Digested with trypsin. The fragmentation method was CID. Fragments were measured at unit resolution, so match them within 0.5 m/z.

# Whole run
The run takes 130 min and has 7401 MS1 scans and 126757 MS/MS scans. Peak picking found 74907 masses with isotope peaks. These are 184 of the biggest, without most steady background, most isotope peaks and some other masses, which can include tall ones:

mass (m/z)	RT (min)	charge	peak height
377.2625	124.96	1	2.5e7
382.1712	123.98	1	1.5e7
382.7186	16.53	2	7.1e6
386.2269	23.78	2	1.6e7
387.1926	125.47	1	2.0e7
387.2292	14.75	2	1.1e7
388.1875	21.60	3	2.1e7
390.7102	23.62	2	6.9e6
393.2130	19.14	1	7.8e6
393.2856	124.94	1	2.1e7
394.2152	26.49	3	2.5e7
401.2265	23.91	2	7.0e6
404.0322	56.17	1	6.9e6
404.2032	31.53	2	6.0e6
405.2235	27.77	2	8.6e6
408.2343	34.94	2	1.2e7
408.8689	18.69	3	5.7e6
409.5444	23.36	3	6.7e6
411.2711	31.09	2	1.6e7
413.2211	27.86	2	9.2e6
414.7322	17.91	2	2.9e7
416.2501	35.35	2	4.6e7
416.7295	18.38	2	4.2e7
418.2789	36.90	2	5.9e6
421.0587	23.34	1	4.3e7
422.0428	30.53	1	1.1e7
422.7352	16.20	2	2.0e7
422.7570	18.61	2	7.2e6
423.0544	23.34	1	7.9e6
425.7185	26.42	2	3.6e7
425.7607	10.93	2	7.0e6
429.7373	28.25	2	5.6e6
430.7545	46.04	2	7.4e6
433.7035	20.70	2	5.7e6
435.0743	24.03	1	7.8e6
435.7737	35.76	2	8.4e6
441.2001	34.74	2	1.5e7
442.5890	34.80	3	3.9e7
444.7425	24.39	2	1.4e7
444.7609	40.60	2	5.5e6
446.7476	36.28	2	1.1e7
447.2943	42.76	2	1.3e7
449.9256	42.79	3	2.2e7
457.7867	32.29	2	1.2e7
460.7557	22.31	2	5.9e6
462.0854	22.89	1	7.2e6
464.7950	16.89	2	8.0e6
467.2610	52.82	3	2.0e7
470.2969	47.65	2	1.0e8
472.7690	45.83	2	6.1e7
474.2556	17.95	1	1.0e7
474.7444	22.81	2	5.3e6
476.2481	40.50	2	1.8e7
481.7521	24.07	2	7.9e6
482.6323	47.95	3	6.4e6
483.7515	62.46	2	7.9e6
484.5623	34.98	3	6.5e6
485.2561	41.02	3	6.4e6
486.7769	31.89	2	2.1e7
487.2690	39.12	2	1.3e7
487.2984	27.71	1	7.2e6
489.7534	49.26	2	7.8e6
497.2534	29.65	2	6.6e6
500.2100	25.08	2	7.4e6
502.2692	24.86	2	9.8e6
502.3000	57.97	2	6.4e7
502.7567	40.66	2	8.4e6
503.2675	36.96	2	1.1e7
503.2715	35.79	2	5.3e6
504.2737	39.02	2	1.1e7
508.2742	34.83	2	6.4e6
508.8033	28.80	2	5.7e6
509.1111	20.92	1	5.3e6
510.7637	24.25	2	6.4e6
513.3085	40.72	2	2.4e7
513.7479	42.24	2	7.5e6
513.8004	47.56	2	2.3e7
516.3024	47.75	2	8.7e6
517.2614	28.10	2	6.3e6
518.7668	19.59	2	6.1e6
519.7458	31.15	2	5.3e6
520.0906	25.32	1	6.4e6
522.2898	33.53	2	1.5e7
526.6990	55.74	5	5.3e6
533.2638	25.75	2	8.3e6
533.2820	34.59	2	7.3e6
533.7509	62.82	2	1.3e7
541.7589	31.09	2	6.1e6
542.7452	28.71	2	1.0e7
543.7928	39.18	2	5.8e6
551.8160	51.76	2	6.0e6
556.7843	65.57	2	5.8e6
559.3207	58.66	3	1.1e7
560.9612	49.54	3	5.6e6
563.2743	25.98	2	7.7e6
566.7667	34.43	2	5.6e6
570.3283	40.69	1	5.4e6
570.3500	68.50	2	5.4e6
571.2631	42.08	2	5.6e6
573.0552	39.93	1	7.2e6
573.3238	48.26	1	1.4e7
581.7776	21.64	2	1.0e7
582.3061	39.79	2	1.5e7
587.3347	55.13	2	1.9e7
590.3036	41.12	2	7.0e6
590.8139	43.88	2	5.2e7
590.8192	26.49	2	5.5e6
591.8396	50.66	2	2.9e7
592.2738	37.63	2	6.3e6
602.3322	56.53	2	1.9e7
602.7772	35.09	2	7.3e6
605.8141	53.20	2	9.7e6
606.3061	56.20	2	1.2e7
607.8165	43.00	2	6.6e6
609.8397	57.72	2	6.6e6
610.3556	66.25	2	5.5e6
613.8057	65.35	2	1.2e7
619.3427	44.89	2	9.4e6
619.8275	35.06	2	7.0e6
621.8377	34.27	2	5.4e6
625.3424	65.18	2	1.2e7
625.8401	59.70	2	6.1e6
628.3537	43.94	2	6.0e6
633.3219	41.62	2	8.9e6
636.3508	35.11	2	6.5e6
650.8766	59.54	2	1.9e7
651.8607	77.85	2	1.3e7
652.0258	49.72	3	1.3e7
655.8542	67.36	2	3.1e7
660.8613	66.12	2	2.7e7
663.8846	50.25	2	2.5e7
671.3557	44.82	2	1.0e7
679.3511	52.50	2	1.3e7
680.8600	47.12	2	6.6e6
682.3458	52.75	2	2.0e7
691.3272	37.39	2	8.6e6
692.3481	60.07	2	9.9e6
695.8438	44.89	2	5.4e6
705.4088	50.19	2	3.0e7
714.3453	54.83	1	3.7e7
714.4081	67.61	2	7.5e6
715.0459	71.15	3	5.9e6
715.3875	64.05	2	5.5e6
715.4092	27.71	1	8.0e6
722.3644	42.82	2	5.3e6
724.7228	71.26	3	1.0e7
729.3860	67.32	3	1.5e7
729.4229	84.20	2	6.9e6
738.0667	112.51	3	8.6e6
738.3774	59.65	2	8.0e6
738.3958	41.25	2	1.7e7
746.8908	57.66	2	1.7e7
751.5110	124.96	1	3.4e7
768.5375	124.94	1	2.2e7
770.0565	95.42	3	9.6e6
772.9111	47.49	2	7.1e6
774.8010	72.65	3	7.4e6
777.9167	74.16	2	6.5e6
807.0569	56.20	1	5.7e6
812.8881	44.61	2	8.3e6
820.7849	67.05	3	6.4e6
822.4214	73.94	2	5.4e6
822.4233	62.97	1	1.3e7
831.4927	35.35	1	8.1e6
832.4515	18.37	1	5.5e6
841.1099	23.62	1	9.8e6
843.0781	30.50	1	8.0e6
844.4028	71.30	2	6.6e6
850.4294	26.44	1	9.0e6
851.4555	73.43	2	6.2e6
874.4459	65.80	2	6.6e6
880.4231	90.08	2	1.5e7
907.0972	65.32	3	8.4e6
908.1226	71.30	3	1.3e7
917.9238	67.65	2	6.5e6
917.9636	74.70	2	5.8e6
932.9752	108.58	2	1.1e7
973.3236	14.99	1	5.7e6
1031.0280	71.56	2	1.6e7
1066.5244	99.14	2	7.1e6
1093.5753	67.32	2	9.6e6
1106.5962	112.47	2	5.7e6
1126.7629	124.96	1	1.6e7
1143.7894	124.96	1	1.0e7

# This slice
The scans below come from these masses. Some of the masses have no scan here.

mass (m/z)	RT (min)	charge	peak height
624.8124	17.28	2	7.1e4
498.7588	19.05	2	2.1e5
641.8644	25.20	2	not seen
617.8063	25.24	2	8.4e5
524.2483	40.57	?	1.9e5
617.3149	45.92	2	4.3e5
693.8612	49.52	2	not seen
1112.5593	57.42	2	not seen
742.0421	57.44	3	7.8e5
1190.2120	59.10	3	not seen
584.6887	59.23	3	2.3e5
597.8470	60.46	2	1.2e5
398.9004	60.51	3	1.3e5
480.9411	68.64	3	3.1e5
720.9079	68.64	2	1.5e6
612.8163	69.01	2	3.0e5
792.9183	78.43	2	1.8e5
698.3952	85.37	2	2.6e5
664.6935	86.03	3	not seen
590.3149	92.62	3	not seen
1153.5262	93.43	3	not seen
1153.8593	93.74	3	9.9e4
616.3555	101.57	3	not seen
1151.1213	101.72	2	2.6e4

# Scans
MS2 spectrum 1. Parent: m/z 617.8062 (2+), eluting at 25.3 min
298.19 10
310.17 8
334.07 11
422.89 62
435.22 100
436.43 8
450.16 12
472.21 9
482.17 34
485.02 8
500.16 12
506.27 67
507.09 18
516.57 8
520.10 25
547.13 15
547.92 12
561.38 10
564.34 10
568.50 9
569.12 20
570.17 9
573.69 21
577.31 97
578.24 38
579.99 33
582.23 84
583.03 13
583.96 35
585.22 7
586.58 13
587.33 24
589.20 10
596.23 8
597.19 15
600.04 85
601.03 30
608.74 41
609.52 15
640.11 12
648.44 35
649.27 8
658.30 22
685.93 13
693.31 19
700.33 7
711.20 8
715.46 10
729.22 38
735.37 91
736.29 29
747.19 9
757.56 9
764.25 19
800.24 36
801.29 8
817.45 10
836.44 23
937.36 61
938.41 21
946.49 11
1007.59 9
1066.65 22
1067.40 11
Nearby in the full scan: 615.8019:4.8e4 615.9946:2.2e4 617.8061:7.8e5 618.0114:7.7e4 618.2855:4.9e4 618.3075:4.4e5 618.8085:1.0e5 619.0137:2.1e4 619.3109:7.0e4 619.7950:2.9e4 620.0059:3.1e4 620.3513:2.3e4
Fragment matches:
m/z 435.22: y3
m/z 506.27: y4
m/z 577.31: y5
m/z 648.44: y6
m/z 735.37: y7
m/z 836.44: y8
m/z 937.36: y9
m/z 1066.65: y10
m/z 582.23: y11++
m/z 298.19: b3
m/z 500.16: b5
m/z 587.33: b6
m/z 658.30: b7
m/z 729.22: b8
m/z 800.24: b9
m/z 482.17: b5-H2O
m/z 472.21: a5
m/z 608.74: precursor-H2O++
m/z 507.09: y4 iso1
m/z 578.24: y5 iso1
m/z 649.27: y6 iso1
m/z 736.29: y7 iso1
m/z 801.29: b9 iso1
m/z 938.41: y9 iso1
Best hit: APETTSAAAPYR [99%]

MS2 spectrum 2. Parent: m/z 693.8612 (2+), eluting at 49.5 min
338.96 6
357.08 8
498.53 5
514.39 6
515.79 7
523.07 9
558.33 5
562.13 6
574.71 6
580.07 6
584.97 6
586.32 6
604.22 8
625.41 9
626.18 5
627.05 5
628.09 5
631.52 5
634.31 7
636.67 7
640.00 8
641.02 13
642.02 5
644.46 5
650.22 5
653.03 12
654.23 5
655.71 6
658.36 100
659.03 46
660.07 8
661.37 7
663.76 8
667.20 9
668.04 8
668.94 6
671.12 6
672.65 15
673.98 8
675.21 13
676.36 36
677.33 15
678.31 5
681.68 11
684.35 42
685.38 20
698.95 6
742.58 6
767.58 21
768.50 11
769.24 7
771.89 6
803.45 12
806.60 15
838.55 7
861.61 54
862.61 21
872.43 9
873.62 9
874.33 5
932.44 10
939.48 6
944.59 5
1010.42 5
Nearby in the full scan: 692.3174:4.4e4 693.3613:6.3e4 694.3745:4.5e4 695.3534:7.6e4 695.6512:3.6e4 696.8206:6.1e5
Fragment matches:
m/z 558.33: y5
m/z 872.43: y8
m/z 939.48: b10-NH3
m/z 1010.42: b11-NH3
m/z 684.35: precursor-H2O++
Best hit: NAADAASNIQAALR at M+1 [35%]

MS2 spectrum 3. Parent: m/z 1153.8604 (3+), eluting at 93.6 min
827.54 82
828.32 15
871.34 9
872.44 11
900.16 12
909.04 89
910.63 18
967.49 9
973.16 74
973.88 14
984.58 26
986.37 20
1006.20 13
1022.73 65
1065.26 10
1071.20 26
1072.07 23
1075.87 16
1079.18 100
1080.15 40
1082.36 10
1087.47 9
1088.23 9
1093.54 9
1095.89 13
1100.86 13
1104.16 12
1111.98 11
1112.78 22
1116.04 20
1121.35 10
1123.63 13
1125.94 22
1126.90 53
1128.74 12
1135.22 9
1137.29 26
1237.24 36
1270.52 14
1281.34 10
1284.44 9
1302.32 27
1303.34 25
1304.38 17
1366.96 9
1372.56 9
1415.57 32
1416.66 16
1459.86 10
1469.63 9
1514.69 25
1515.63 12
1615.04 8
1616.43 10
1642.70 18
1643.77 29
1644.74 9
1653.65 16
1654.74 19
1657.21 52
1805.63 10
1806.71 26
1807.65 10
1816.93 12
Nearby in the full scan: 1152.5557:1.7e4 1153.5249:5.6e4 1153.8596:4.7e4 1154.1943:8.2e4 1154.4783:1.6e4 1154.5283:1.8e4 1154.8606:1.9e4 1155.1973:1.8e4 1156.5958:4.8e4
Fragment matches:
m/z 871.34: y7
m/z 984.58: y8
m/z 1653.65: y15
m/z 827.54: y15++
m/z 1816.93: y16
m/z 909.04: y16++
m/z 973.16: y17++
m/z 1022.73: y18++
m/z 1079.18: y19++
m/z 1128.74: y20++
m/z 1237.24: y22++
m/z 1372.56: y25++
m/z 1459.86: y27++
m/z 986.37: b9
m/z 1302.32: b12
m/z 1415.57: b13
m/z 1514.69: b14
m/z 1642.70: b15
m/z 1805.63: b16
m/z 1657.21: b30++
m/z 967.49: y8-NH3
m/z 1284.44: b12-H2O
m/z 1303.34: b12 iso1
m/z 1416.66: b13 iso1
m/z 1515.63: b14 iso1
m/z 1654.74: y15 iso1
Best hit: DFDYSSGDVC[Carbamidomethyl]GVLVQYPGTEGEVLDYAEFVK at M+1 [90%]

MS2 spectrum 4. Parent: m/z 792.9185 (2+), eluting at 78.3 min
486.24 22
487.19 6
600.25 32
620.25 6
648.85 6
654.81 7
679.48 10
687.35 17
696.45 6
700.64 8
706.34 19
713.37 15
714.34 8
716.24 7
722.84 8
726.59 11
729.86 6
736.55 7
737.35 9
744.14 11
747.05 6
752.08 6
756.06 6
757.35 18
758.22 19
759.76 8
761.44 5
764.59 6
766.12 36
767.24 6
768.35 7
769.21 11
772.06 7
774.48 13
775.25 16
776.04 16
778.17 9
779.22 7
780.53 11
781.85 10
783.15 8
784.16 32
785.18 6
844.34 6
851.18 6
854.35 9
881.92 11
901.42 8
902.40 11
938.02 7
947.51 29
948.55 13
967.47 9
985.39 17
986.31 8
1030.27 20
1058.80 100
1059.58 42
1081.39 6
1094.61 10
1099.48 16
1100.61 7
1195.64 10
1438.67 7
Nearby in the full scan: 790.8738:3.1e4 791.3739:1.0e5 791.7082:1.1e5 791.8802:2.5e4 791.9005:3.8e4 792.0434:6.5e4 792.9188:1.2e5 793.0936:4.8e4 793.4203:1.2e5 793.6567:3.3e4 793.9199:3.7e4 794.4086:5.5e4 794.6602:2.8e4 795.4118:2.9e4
Fragment matches:
m/z 486.24: y4
m/z 600.25: y5
m/z 713.37: y6
m/z 947.51: y8
m/z 1094.61: y9
m/z 1195.64: y10
m/z 654.81: y11++
m/z 985.39: b8
m/z 1099.48: b9
m/z 1438.67: b12
m/z 620.25: b5-H2O
m/z 854.35: b7-H2O
m/z 967.47: b8-H2O
m/z 1081.39: b9-H2O
m/z 844.34: a7
m/z 784.16: precursor-H2O++
m/z 487.19: y4 iso1
m/z 714.34: y6 iso1
m/z 948.55: y8 iso1
m/z 986.31: b8 iso1
m/z 1100.61: b9 iso1
Best hit: FELTFYALNPELK [80%]; FELTFFSLNPELK [20%]

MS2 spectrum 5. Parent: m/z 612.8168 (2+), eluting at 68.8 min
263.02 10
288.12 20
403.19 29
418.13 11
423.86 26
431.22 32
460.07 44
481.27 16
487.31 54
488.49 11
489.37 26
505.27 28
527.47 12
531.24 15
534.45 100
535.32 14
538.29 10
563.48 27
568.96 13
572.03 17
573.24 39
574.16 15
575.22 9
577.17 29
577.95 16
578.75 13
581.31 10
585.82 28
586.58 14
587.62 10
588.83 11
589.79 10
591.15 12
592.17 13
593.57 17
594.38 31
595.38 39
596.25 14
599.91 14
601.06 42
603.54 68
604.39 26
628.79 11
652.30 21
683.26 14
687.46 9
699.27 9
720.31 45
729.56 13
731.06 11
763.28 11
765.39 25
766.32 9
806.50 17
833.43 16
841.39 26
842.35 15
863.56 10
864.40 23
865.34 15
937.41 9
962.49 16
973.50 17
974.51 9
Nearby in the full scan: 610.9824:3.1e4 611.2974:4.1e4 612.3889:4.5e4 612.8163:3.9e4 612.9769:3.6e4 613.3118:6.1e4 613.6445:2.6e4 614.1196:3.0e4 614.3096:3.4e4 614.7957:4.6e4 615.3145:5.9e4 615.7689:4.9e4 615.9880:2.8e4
Fragment matches:
m/z 288.12: y2
m/z 403.19: y3
m/z 460.07: y4
m/z 573.24: y5
m/z 720.31: y6
m/z 833.43: y7
m/z 962.49: y8
m/z 263.02: b2
m/z 505.27: b4
m/z 652.30: b5
m/z 765.39: b6
m/z 937.41: b8
m/z 603.54: precursor-H2O++
m/z 574.16: y5 iso1
m/z 766.32: b6 iso1
Best hit: FDELFIGDIR [99%]

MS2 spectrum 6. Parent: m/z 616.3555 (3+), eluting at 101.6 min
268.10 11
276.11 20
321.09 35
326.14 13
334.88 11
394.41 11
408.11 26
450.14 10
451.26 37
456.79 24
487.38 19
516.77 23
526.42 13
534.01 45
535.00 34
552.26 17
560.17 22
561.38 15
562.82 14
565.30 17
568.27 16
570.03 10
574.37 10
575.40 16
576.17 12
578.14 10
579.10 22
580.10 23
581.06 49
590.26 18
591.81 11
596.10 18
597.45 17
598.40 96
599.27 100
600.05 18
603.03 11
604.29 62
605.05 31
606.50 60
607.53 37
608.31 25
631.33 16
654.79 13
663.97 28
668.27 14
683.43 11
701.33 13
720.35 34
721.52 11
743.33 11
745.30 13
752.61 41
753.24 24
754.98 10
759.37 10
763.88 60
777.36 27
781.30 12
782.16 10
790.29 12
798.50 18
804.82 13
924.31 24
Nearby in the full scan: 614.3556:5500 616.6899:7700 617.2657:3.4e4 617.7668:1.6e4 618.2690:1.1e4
Fragment matches:
m/z 321.09: y3
m/z 408.11: y4
m/z 668.27: y6
m/z 334.88: y6++
m/z 781.30: y7
m/z 752.61: y14++
m/z 534.01: b10++
m/z 590.26: b11++
m/z 663.97: b12++
m/z 720.35: b13++
m/z 763.88: b14++
m/z 326.14: b3-H2O
Best hit: ELTPAITVLQLFLSSSK [75%]

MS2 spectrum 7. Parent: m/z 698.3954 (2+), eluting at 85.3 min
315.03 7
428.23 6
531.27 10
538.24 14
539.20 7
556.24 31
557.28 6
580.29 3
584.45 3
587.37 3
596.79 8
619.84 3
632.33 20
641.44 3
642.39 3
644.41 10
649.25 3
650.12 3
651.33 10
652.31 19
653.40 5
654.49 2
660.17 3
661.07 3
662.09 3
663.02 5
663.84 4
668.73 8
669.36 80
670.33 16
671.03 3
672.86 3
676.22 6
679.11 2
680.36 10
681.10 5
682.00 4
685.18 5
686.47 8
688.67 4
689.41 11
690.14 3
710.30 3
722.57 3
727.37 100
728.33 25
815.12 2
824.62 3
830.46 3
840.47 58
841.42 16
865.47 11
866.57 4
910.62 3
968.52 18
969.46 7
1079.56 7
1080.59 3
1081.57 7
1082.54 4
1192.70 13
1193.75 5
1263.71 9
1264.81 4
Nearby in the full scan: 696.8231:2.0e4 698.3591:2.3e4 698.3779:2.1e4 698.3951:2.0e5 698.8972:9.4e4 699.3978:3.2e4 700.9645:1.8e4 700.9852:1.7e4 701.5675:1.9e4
Fragment matches:
m/z 531.27: y5
m/z 727.37: y7
m/z 840.47: y8
m/z 968.52: y10
m/z 1081.57: y11
m/z 315.03: b3
m/z 428.23: b4
m/z 556.24: b6
m/z 669.36: b7
m/z 865.47: b9
m/z 1079.56: b11
m/z 1192.70: b12
m/z 1263.71: b13
m/z 710.30: y7-NH3
m/z 538.24: b6-H2O
m/z 651.33: b7-H2O
m/z 652.31: b7-NH3
m/z 689.41: precursor-H2O++
m/z 557.28: b6 iso1
m/z 653.40: b7-NH3 iso1
m/z 670.33: b7 iso1
m/z 728.33: y7 iso1
m/z 841.42: y8 iso1
m/z 866.57: b9 iso1
m/z 969.46: y10 iso1
m/z 1080.59: b11 iso1
m/z 1082.54: y11 iso1
m/z 1193.75: b12 iso1
m/z 1264.81: b13 iso1
Best hit: NSILGALPVDVIAN [85%]; NSILGALPVDVLAN [15%]

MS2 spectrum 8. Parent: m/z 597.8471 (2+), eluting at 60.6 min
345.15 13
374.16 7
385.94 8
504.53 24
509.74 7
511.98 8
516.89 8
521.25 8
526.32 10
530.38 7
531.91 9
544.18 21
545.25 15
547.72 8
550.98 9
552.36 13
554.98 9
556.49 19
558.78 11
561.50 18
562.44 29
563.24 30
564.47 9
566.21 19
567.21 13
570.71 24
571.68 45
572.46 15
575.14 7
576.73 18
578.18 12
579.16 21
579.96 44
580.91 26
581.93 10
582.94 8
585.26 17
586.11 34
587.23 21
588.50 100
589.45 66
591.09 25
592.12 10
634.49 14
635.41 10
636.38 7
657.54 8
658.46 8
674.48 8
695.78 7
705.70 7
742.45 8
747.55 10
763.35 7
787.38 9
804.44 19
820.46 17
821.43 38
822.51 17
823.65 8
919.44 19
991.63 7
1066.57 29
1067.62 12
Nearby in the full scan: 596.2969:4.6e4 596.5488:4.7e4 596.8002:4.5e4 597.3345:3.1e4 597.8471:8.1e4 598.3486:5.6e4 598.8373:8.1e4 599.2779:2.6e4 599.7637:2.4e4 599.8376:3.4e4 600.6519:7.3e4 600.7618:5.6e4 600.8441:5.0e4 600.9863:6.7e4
Fragment matches:
m/z 521.25: y5
m/z 634.49: y6
m/z 747.55: y7
m/z 804.44: y8
m/z 919.44: y9
m/z 1066.57: y10
m/z 674.48: b6
m/z 374.16: b3-NH3
m/z 544.18: b5-NH3
m/z 588.50: precursor-H2O++
m/z 1067.62: y10 iso1
Best hit: KFDGILGLGFK [99%]

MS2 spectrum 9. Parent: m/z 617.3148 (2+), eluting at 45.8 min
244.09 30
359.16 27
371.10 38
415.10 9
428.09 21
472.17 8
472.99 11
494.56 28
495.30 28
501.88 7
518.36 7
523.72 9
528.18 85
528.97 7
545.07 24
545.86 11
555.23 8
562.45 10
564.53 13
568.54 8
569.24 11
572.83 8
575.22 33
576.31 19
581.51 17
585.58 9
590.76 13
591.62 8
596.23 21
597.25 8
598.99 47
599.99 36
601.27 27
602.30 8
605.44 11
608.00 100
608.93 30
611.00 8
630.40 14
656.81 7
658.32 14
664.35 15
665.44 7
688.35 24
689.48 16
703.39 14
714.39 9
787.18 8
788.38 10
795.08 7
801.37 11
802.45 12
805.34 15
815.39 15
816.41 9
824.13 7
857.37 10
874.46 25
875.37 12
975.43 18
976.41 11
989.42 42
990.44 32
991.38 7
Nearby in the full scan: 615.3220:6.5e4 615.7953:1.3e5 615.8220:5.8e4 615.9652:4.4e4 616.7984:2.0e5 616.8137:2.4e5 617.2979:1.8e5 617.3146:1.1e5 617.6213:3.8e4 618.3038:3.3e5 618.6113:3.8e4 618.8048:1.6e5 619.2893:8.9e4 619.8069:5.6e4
Fragment matches:
m/z 244.09: y2
m/z 359.16: y3
m/z 472.17: y4
m/z 601.27: y5
m/z 714.39: y6
m/z 815.39: y7
m/z 975.43: y8
m/z 874.46: b8
m/z 989.42: b9
m/z 608.00: precursor-H2O++
m/z 602.30: y5 iso1
m/z 816.41: y7 iso1
m/z 875.37: b8 iso1
m/z 976.41: y8 iso1
m/z 990.44: b9 iso1
Best hit: GSIC[Carbamidomethyl]TLELDPK at M+1 [99%]

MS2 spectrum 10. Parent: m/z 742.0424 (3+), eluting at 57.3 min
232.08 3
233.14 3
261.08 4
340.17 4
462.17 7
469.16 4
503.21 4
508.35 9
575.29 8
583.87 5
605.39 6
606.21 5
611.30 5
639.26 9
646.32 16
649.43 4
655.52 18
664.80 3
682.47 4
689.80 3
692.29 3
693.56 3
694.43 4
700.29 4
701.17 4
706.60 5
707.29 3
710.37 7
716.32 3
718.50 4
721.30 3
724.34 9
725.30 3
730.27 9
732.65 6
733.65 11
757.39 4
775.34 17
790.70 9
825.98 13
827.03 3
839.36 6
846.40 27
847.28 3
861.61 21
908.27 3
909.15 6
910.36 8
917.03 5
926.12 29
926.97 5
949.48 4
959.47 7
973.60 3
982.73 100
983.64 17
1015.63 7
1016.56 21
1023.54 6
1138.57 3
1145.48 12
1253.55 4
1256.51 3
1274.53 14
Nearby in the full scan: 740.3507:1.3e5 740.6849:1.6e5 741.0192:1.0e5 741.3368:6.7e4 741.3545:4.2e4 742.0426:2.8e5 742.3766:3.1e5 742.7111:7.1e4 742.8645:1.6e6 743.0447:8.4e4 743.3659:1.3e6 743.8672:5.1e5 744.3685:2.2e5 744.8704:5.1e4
Fragment matches:
m/z 1015.63: y9
m/z 508.35: y9++
m/z 664.80: y12++
m/z 733.65: y13++
m/z 790.70: y14++
m/z 825.98: y15++
m/z 861.61: y16++
m/z 926.12: y17++
m/z 982.73: y18++
m/z 655.52: y18+++
m/z 261.08: b2
m/z 503.21: b4
m/z 605.39: b11++
m/z 700.29: y6-H2O
m/z 724.34: y13-H2O++
Best hit: FIIEAANHPTDPEADEILTK [90%]

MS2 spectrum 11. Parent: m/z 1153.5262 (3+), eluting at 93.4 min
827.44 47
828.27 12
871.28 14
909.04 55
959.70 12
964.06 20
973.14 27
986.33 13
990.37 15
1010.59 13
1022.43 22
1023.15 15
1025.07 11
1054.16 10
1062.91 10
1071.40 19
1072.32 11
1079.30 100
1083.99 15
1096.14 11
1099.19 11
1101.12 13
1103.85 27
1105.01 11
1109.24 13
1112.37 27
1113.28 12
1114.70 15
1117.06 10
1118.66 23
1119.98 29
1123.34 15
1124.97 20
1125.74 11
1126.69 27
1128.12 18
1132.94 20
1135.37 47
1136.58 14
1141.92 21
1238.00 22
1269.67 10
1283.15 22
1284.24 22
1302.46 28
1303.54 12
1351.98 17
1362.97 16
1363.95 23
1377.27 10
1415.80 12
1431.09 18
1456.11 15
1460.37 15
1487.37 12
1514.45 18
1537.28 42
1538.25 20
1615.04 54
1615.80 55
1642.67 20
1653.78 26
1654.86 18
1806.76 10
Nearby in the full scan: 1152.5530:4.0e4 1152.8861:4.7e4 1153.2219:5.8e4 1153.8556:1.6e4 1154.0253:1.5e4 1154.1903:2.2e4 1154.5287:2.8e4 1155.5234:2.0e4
Fragment matches:
m/z 871.28: y7
m/z 1269.67: y11
m/z 1653.78: y15
m/z 827.44: y15++
m/z 909.04: y16++
m/z 973.14: y17++
m/z 1079.30: y19++
m/z 986.33: b9
m/z 1302.46: b12
m/z 1514.45: b14
m/z 1642.67: b15
m/z 1238.00: b23++
m/z 1351.98: b25++
m/z 1303.54: b12 iso1
m/z 1654.86: y15 iso1
Best hit: DFDYSSGDVC[Carbamidomethyl]GVLVQYPGTEGEVLDYAEFVK [90%]

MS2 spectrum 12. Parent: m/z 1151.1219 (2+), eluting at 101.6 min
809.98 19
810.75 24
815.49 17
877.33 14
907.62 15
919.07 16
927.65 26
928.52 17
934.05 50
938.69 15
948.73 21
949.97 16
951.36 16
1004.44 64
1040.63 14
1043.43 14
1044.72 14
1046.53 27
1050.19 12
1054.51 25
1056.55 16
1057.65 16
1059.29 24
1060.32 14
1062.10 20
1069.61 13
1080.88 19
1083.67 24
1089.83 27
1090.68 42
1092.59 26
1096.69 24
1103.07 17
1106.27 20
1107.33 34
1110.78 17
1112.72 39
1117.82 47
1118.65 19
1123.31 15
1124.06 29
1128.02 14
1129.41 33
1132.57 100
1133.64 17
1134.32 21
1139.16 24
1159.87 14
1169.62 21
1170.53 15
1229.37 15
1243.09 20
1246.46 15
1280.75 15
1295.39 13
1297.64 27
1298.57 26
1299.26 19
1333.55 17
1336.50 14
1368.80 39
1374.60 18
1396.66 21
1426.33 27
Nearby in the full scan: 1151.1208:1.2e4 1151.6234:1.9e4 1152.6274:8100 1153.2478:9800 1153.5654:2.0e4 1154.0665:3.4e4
Fragment matches: no assignments
Best hit: unidentified

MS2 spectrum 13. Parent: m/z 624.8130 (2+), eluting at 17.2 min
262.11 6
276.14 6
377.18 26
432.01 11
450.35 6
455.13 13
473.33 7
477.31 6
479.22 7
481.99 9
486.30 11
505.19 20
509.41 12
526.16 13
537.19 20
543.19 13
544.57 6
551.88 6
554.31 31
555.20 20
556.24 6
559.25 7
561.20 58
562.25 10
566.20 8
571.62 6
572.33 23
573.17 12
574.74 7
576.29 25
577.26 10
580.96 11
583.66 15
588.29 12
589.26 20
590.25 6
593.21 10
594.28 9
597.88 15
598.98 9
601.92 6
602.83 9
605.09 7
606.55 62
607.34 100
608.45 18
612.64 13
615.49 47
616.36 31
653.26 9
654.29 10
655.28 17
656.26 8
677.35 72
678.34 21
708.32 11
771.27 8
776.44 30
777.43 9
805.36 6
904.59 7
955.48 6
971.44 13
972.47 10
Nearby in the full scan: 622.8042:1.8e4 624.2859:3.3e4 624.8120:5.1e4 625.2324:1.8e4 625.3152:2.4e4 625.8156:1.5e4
Fragment matches:
m/z 276.14: y2
m/z 377.18: y3
m/z 505.19: y4
m/z 576.29: y5
m/z 677.35: y6
m/z 776.44: y7
m/z 904.59: y8
m/z 473.33: b4
m/z 572.33: b5
m/z 559.25: y5-NH3
m/z 455.13: b4-H2O
m/z 554.31: b5-H2O
m/z 655.28: b6-H2O
m/z 955.48: b9-H2O
m/z 615.49: precursor-H2O++
m/z 577.26: y5 iso1
m/z 678.34: y6 iso1
m/z 777.43: y7 iso1
Best hit: ETNQVTAQTTR [99%]

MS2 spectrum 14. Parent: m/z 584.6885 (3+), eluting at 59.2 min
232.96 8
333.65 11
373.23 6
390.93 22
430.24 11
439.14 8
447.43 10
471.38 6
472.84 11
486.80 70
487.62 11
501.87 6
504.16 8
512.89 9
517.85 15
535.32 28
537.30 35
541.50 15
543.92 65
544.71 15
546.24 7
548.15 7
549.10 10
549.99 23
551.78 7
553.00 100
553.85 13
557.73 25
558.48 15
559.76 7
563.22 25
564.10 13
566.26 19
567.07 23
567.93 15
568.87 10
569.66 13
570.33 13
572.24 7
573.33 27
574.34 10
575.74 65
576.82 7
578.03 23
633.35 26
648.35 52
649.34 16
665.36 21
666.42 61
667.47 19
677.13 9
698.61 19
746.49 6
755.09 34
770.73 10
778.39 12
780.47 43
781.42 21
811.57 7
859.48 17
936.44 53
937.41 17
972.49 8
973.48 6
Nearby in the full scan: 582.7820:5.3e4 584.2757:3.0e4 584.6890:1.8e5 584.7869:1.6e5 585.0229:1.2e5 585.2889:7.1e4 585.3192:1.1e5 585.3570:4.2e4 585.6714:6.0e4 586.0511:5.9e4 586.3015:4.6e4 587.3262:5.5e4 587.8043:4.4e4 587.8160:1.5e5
Fragment matches:
m/z 666.42: y6
m/z 780.47: y7
m/z 390.93: y7++
m/z 447.43: y8++
m/z 504.16: y9++
m/z 553.00: y10++
m/z 535.32: b6
m/z 648.35: b7
m/z 373.23: b8++
m/z 859.48: b9
m/z 430.24: b9++
m/z 972.49: b10
m/z 486.80: b10++
m/z 543.92: b11++
m/z 698.61: b14++
m/z 755.09: b15++
m/z 649.34: b7 iso1
m/z 667.47: y6 iso1
m/z 781.42: y7 iso1
m/z 973.48: b10 iso1
Best hit: IAHGGVIPNINPVLLPK [50%]; IAHGGVLPNINPVLLPK [50%]

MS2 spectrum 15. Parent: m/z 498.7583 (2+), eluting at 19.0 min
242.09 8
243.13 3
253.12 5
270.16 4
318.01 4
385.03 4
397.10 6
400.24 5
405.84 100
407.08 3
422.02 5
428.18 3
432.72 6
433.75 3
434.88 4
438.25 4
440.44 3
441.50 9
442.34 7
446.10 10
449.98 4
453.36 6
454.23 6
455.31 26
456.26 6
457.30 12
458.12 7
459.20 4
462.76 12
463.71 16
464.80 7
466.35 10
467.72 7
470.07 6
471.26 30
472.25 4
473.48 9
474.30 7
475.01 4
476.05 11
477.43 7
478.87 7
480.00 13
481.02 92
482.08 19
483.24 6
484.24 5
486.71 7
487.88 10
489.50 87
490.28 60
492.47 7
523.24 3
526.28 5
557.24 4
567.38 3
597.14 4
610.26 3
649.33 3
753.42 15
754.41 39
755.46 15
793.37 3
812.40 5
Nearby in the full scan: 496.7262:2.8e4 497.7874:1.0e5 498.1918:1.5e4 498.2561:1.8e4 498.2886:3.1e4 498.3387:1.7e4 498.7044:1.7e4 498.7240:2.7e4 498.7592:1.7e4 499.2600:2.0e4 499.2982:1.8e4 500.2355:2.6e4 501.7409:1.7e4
Fragment matches:
m/z 400.24: y4
m/z 471.26: y5
m/z 405.84: y9++
m/z 441.50: y10++
m/z 455.31: b5
m/z 526.28: b6
m/z 597.14: b7
m/z 454.23: y5-NH3
m/z 438.25: b5-NH3
m/z 489.50: precursor-H2O++
m/z 456.26: b5 iso1
m/z 472.25: y5 iso1
Best hit: DAPNGAAPVGK [45%]

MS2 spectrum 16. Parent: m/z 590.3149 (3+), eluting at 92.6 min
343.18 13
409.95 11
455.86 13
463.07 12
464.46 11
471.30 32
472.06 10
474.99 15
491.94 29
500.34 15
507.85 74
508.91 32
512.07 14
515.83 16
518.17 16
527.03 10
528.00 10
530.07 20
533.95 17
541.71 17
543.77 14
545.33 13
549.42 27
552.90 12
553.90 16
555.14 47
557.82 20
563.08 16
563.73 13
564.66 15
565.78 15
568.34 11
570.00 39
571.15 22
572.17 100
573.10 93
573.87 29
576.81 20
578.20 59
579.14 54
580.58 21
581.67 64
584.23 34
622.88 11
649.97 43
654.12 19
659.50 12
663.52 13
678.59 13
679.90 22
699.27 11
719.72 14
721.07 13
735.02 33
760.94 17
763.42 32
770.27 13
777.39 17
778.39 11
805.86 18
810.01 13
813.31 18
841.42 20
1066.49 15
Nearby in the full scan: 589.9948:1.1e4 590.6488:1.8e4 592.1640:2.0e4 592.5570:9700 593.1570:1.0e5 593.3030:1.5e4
Fragment matches:
m/z 471.30: y5
m/z 805.86: y16++
m/z 343.18: b4
m/z 500.34: b10++
m/z 557.82: b11++
m/z 649.97: b13++
m/z 678.59: b14++
m/z 735.02: b15++
m/z 763.42: b16++
m/z 770.27: y8 or y15++
m/z 841.42: y9 or y17++
Best hit: SAALDVEELADALGLGPK [90%]

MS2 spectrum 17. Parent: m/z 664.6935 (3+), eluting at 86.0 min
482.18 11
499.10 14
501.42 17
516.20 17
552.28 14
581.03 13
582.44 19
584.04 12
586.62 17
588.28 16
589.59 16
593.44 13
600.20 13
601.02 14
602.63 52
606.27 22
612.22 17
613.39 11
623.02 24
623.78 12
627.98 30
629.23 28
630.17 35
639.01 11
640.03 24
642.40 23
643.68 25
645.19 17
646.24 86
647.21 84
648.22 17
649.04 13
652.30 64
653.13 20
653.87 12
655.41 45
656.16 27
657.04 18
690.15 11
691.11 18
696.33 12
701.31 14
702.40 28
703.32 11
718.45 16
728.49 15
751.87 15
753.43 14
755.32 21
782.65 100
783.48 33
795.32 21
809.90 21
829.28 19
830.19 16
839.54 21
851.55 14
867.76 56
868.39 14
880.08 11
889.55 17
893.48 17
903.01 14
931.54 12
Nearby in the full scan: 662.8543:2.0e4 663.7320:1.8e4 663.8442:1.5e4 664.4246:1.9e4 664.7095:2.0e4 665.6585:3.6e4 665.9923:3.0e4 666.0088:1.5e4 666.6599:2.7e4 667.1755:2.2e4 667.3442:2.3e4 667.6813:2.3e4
Fragment matches:
m/z 646.24: y12++
m/z 702.40: y13++
m/z 782.65: y14++
m/z 867.76: y16++
m/z 903.01: y17++
m/z 602.63: y17+++
m/z 588.28: b6
m/z 701.31: b7
m/z 652.30: b13++
Best hit: DAAGLC[Carbamidomethyl]LPLIHAALADIEK at M+1 [40%]

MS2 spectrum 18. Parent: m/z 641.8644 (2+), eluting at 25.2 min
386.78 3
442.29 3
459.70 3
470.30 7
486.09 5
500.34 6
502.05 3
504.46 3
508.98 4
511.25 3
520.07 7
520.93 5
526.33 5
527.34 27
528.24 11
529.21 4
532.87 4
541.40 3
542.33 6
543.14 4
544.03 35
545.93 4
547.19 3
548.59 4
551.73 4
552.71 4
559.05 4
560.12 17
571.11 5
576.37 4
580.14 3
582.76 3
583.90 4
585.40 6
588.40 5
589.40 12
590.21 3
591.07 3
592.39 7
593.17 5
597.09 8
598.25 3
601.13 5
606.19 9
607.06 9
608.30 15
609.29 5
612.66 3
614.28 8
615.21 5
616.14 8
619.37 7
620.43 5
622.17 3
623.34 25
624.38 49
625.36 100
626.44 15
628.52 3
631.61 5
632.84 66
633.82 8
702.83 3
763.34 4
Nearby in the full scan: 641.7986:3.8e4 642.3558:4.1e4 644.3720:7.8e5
Fragment matches: no assignments
Best hit: no peptide assigned

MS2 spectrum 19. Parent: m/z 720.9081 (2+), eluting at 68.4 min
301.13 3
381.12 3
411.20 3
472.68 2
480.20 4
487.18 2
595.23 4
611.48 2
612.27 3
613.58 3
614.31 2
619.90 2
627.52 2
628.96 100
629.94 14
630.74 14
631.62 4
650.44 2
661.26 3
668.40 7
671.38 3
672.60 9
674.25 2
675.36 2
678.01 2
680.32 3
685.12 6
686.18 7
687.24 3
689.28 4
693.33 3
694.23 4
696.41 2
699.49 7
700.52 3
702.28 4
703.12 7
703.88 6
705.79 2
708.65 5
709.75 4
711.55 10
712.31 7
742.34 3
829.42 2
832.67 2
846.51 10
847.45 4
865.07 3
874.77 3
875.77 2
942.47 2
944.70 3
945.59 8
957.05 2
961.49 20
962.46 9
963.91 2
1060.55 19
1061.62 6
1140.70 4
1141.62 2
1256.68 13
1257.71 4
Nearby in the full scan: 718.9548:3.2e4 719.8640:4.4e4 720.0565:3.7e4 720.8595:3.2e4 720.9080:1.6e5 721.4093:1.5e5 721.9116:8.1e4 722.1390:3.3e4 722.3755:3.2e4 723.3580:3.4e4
Fragment matches:
m/z 301.13: y3
m/z 699.49: y7
m/z 846.51: y8
m/z 961.49: y9
m/z 1060.55: y10
m/z 1256.68: y12
m/z 628.96: y12++
m/z 672.60: y13++
m/z 381.12: b4
m/z 480.20: b5
m/z 595.23: b6
m/z 742.34: b7
m/z 942.47: b9
m/z 1140.70: b11
m/z 711.55: precursor-H2O++
m/z 700.52: y7 iso1
m/z 847.45: y8 iso1
m/z 962.46: y9 iso1
m/z 1061.62: y10 iso1
m/z 1257.71: y12 iso1
Best hit: PSPVVDFSLVVGPK [99%]

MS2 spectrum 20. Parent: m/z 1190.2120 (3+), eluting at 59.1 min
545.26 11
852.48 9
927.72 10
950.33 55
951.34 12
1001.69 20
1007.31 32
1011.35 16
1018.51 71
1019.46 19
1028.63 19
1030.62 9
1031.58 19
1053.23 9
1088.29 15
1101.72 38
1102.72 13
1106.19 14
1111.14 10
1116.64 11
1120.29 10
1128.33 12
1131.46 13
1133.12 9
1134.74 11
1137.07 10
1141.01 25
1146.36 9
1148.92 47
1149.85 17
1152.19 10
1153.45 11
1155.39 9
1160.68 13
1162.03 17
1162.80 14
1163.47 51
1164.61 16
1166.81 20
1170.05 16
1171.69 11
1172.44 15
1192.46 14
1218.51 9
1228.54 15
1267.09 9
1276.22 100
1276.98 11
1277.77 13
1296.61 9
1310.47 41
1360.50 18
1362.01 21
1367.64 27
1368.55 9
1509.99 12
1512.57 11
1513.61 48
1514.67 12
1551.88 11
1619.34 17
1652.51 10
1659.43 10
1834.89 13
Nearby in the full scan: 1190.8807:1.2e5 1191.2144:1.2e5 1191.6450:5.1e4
Fragment matches:
m/z 545.26: y5
m/z 1018.51: y9
m/z 1296.61: y11
m/z 1367.64: y12
m/z 1028.63: y20++
m/z 1141.01: y22++
m/z 1310.47: y26++
m/z 950.33: b8
m/z 1513.61: b14
m/z 1101.72: b22++
m/z 1137.07: b23++
m/z 1218.51: b24++
m/z 1276.22: b25++
m/z 1512.57: b29++
m/z 1267.09: b25-H2O++
m/z 1163.47: a11
m/z 1007.31: b9 or y29+++
m/z 951.34: b8 iso1
m/z 1019.46: y9 iso1
m/z 1514.67: b14 iso1
Best hit: [Acetyl]-ASAYDREDGLAPPQPHGGGPADAYDPNYVPDSVK [90%]

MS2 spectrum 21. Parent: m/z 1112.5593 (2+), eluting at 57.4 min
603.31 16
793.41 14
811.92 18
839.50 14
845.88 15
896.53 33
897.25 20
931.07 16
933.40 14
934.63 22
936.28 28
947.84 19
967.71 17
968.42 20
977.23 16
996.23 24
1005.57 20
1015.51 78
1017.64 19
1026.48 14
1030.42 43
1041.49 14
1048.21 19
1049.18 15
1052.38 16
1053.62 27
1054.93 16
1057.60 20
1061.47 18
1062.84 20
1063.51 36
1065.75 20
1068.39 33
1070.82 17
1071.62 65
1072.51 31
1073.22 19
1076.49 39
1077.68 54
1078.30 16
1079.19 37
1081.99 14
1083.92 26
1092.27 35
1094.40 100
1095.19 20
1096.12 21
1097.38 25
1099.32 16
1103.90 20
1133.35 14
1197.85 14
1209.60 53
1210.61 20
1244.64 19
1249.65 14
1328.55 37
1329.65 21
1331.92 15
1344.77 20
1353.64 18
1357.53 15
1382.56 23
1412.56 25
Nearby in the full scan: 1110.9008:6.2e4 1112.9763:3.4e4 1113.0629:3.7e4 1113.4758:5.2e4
Fragment matches:
m/z 603.31: y5
m/z 1015.51: y9
m/z 1328.55: y12
m/z 896.53: b8
m/z 1094.40: b10
m/z 1209.60: b11
m/z 1076.49: b10-H2O
m/z 1210.61: b11 iso1
m/z 1329.65: y12 iso1
Best hit: FIIEAANHPTDPEADEILTK [60%]

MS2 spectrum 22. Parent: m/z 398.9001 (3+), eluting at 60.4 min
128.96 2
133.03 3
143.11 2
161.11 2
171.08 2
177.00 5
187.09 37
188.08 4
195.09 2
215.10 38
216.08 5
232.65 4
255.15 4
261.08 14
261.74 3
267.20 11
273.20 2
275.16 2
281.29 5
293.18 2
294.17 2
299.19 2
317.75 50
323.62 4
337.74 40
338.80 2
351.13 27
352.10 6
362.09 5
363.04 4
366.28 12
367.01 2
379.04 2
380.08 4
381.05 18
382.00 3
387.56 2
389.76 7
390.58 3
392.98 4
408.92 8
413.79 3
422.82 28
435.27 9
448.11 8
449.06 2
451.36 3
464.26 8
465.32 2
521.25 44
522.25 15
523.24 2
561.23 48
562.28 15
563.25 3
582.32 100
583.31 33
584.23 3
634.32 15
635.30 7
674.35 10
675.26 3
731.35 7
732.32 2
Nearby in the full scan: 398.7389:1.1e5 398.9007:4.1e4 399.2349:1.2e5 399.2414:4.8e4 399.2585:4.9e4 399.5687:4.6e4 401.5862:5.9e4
Same neutral mass as scan 8, at another charge and at about the same time. Recurring here: scan 8's b6, y5 and y6.
Fragment matches:
m/z 351.13: y3
m/z 464.26: y4
m/z 521.25: y5
m/z 261.08: y5++
m/z 634.32: y6
m/z 317.75: y6++
m/z 448.11: b4
m/z 561.23: b5
m/z 281.29: b5++
m/z 674.35: b6
m/z 337.74: b6++
m/z 731.35: b7
m/z 366.28: b7++
m/z 422.82: b8++
m/z 352.10: y3 iso1
m/z 449.06: b4 iso1
m/z 465.32: y4 iso1
m/z 522.25: y5 iso1
m/z 562.28: b5 iso1
m/z 635.30: y6 iso1
m/z 675.26: b6 iso1
m/z 732.32: b7 iso1
Best hit: KFDGILGLGFK [99%]

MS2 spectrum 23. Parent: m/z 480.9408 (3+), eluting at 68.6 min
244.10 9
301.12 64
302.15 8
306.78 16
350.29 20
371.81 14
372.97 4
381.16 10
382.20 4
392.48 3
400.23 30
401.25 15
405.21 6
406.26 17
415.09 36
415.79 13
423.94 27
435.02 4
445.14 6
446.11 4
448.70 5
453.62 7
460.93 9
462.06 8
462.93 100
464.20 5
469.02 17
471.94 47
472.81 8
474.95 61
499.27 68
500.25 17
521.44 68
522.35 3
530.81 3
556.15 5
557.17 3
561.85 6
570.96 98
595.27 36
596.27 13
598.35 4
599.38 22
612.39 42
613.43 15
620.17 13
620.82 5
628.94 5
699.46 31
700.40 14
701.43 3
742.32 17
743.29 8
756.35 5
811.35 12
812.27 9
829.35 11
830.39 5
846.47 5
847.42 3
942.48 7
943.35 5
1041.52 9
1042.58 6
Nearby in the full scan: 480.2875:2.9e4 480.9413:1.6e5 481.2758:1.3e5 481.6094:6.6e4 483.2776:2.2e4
Same neutral mass as scan 19, at another charge and at about the same time. The peaks in common include scan 19's b4, b6, b7, b9, y3, y7, y8 and y12++.
Fragment matches:
m/z 244.10: y2
m/z 301.12: y3
m/z 400.23: y4
m/z 499.27: y5
m/z 612.39: y6
m/z 306.78: y6++
m/z 699.46: y7
m/z 350.29: y7++
m/z 846.47: y8
m/z 423.94: y8++
m/z 530.81: y10++
m/z 628.94: y12++
m/z 381.16: b4
m/z 595.27: b6
m/z 742.32: b7
m/z 371.81: b7++
m/z 829.35: b8
m/z 415.09: b8++
m/z 942.48: b9
m/z 471.94: b9++
m/z 1041.52: b10
m/z 521.44: b10++
m/z 570.96: b11++
m/z 599.38: b12++
m/z 811.35: b8-H2O
m/z 406.26: b8-H2O++
m/z 462.93: b9-H2O++
m/z 561.85: b11-H2O++
m/z 474.95: precursor-H2O+++
m/z 500.25: y5 iso1
m/z 596.27: b6 iso1
m/z 613.43: y6 iso1
m/z 700.40: y7 iso1
m/z 743.29: b7 iso1
m/z 830.39: b8 iso1
Best hit: PSPVVDFSLVVGPK [99%]

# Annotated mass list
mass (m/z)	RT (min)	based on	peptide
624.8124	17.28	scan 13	ETNQVTAQTTR
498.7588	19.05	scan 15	DAPNGAAPVGK (only a guess)
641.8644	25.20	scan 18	unlabelled
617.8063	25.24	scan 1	APETTSAAAPYR
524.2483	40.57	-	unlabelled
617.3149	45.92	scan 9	GSIC[Carbamidomethyl]TLELDPK at M+1
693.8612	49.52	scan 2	NAADAASNIQAALR at M+1 (only a guess)
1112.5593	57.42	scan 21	FIIEAANHPTDPEADEILTK (uncertain)
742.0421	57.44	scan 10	FIIEAANHPTDPEADEILTK
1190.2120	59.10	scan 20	[Acetyl]-ASAYDREDGLAPPQPHGGGPADAYDPNYVPDSVK
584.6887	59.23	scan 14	IAHGGVIPNINPVLLPK (I or L uncertain)
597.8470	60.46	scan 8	KFDGILGLGFK
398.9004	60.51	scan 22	KFDGILGLGFK
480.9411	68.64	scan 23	PSPVVDFSLVVGPK
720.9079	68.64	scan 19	PSPVVDFSLVVGPK
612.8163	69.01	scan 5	FDELFIGDIR
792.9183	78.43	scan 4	FELTFYALNPELK (uncertain)
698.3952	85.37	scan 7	NSILGALPVDVIAN
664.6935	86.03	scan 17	DAAGLC[Carbamidomethyl]LPLIHAALADIEK at M+1 (only a guess)
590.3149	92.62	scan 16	SAALDVEELADALGLGPK
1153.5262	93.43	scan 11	DFDYSSGDVC[Carbamidomethyl]GVLVQYPGTEGEVLDYAEFVK
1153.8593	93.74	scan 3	DFDYSSGDVC[Carbamidomethyl]GVLVQYPGTEGEVLDYAEFVK at M+1
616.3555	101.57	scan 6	ELTPAITVLQLFLSSSK (uncertain)
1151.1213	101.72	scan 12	unlabelled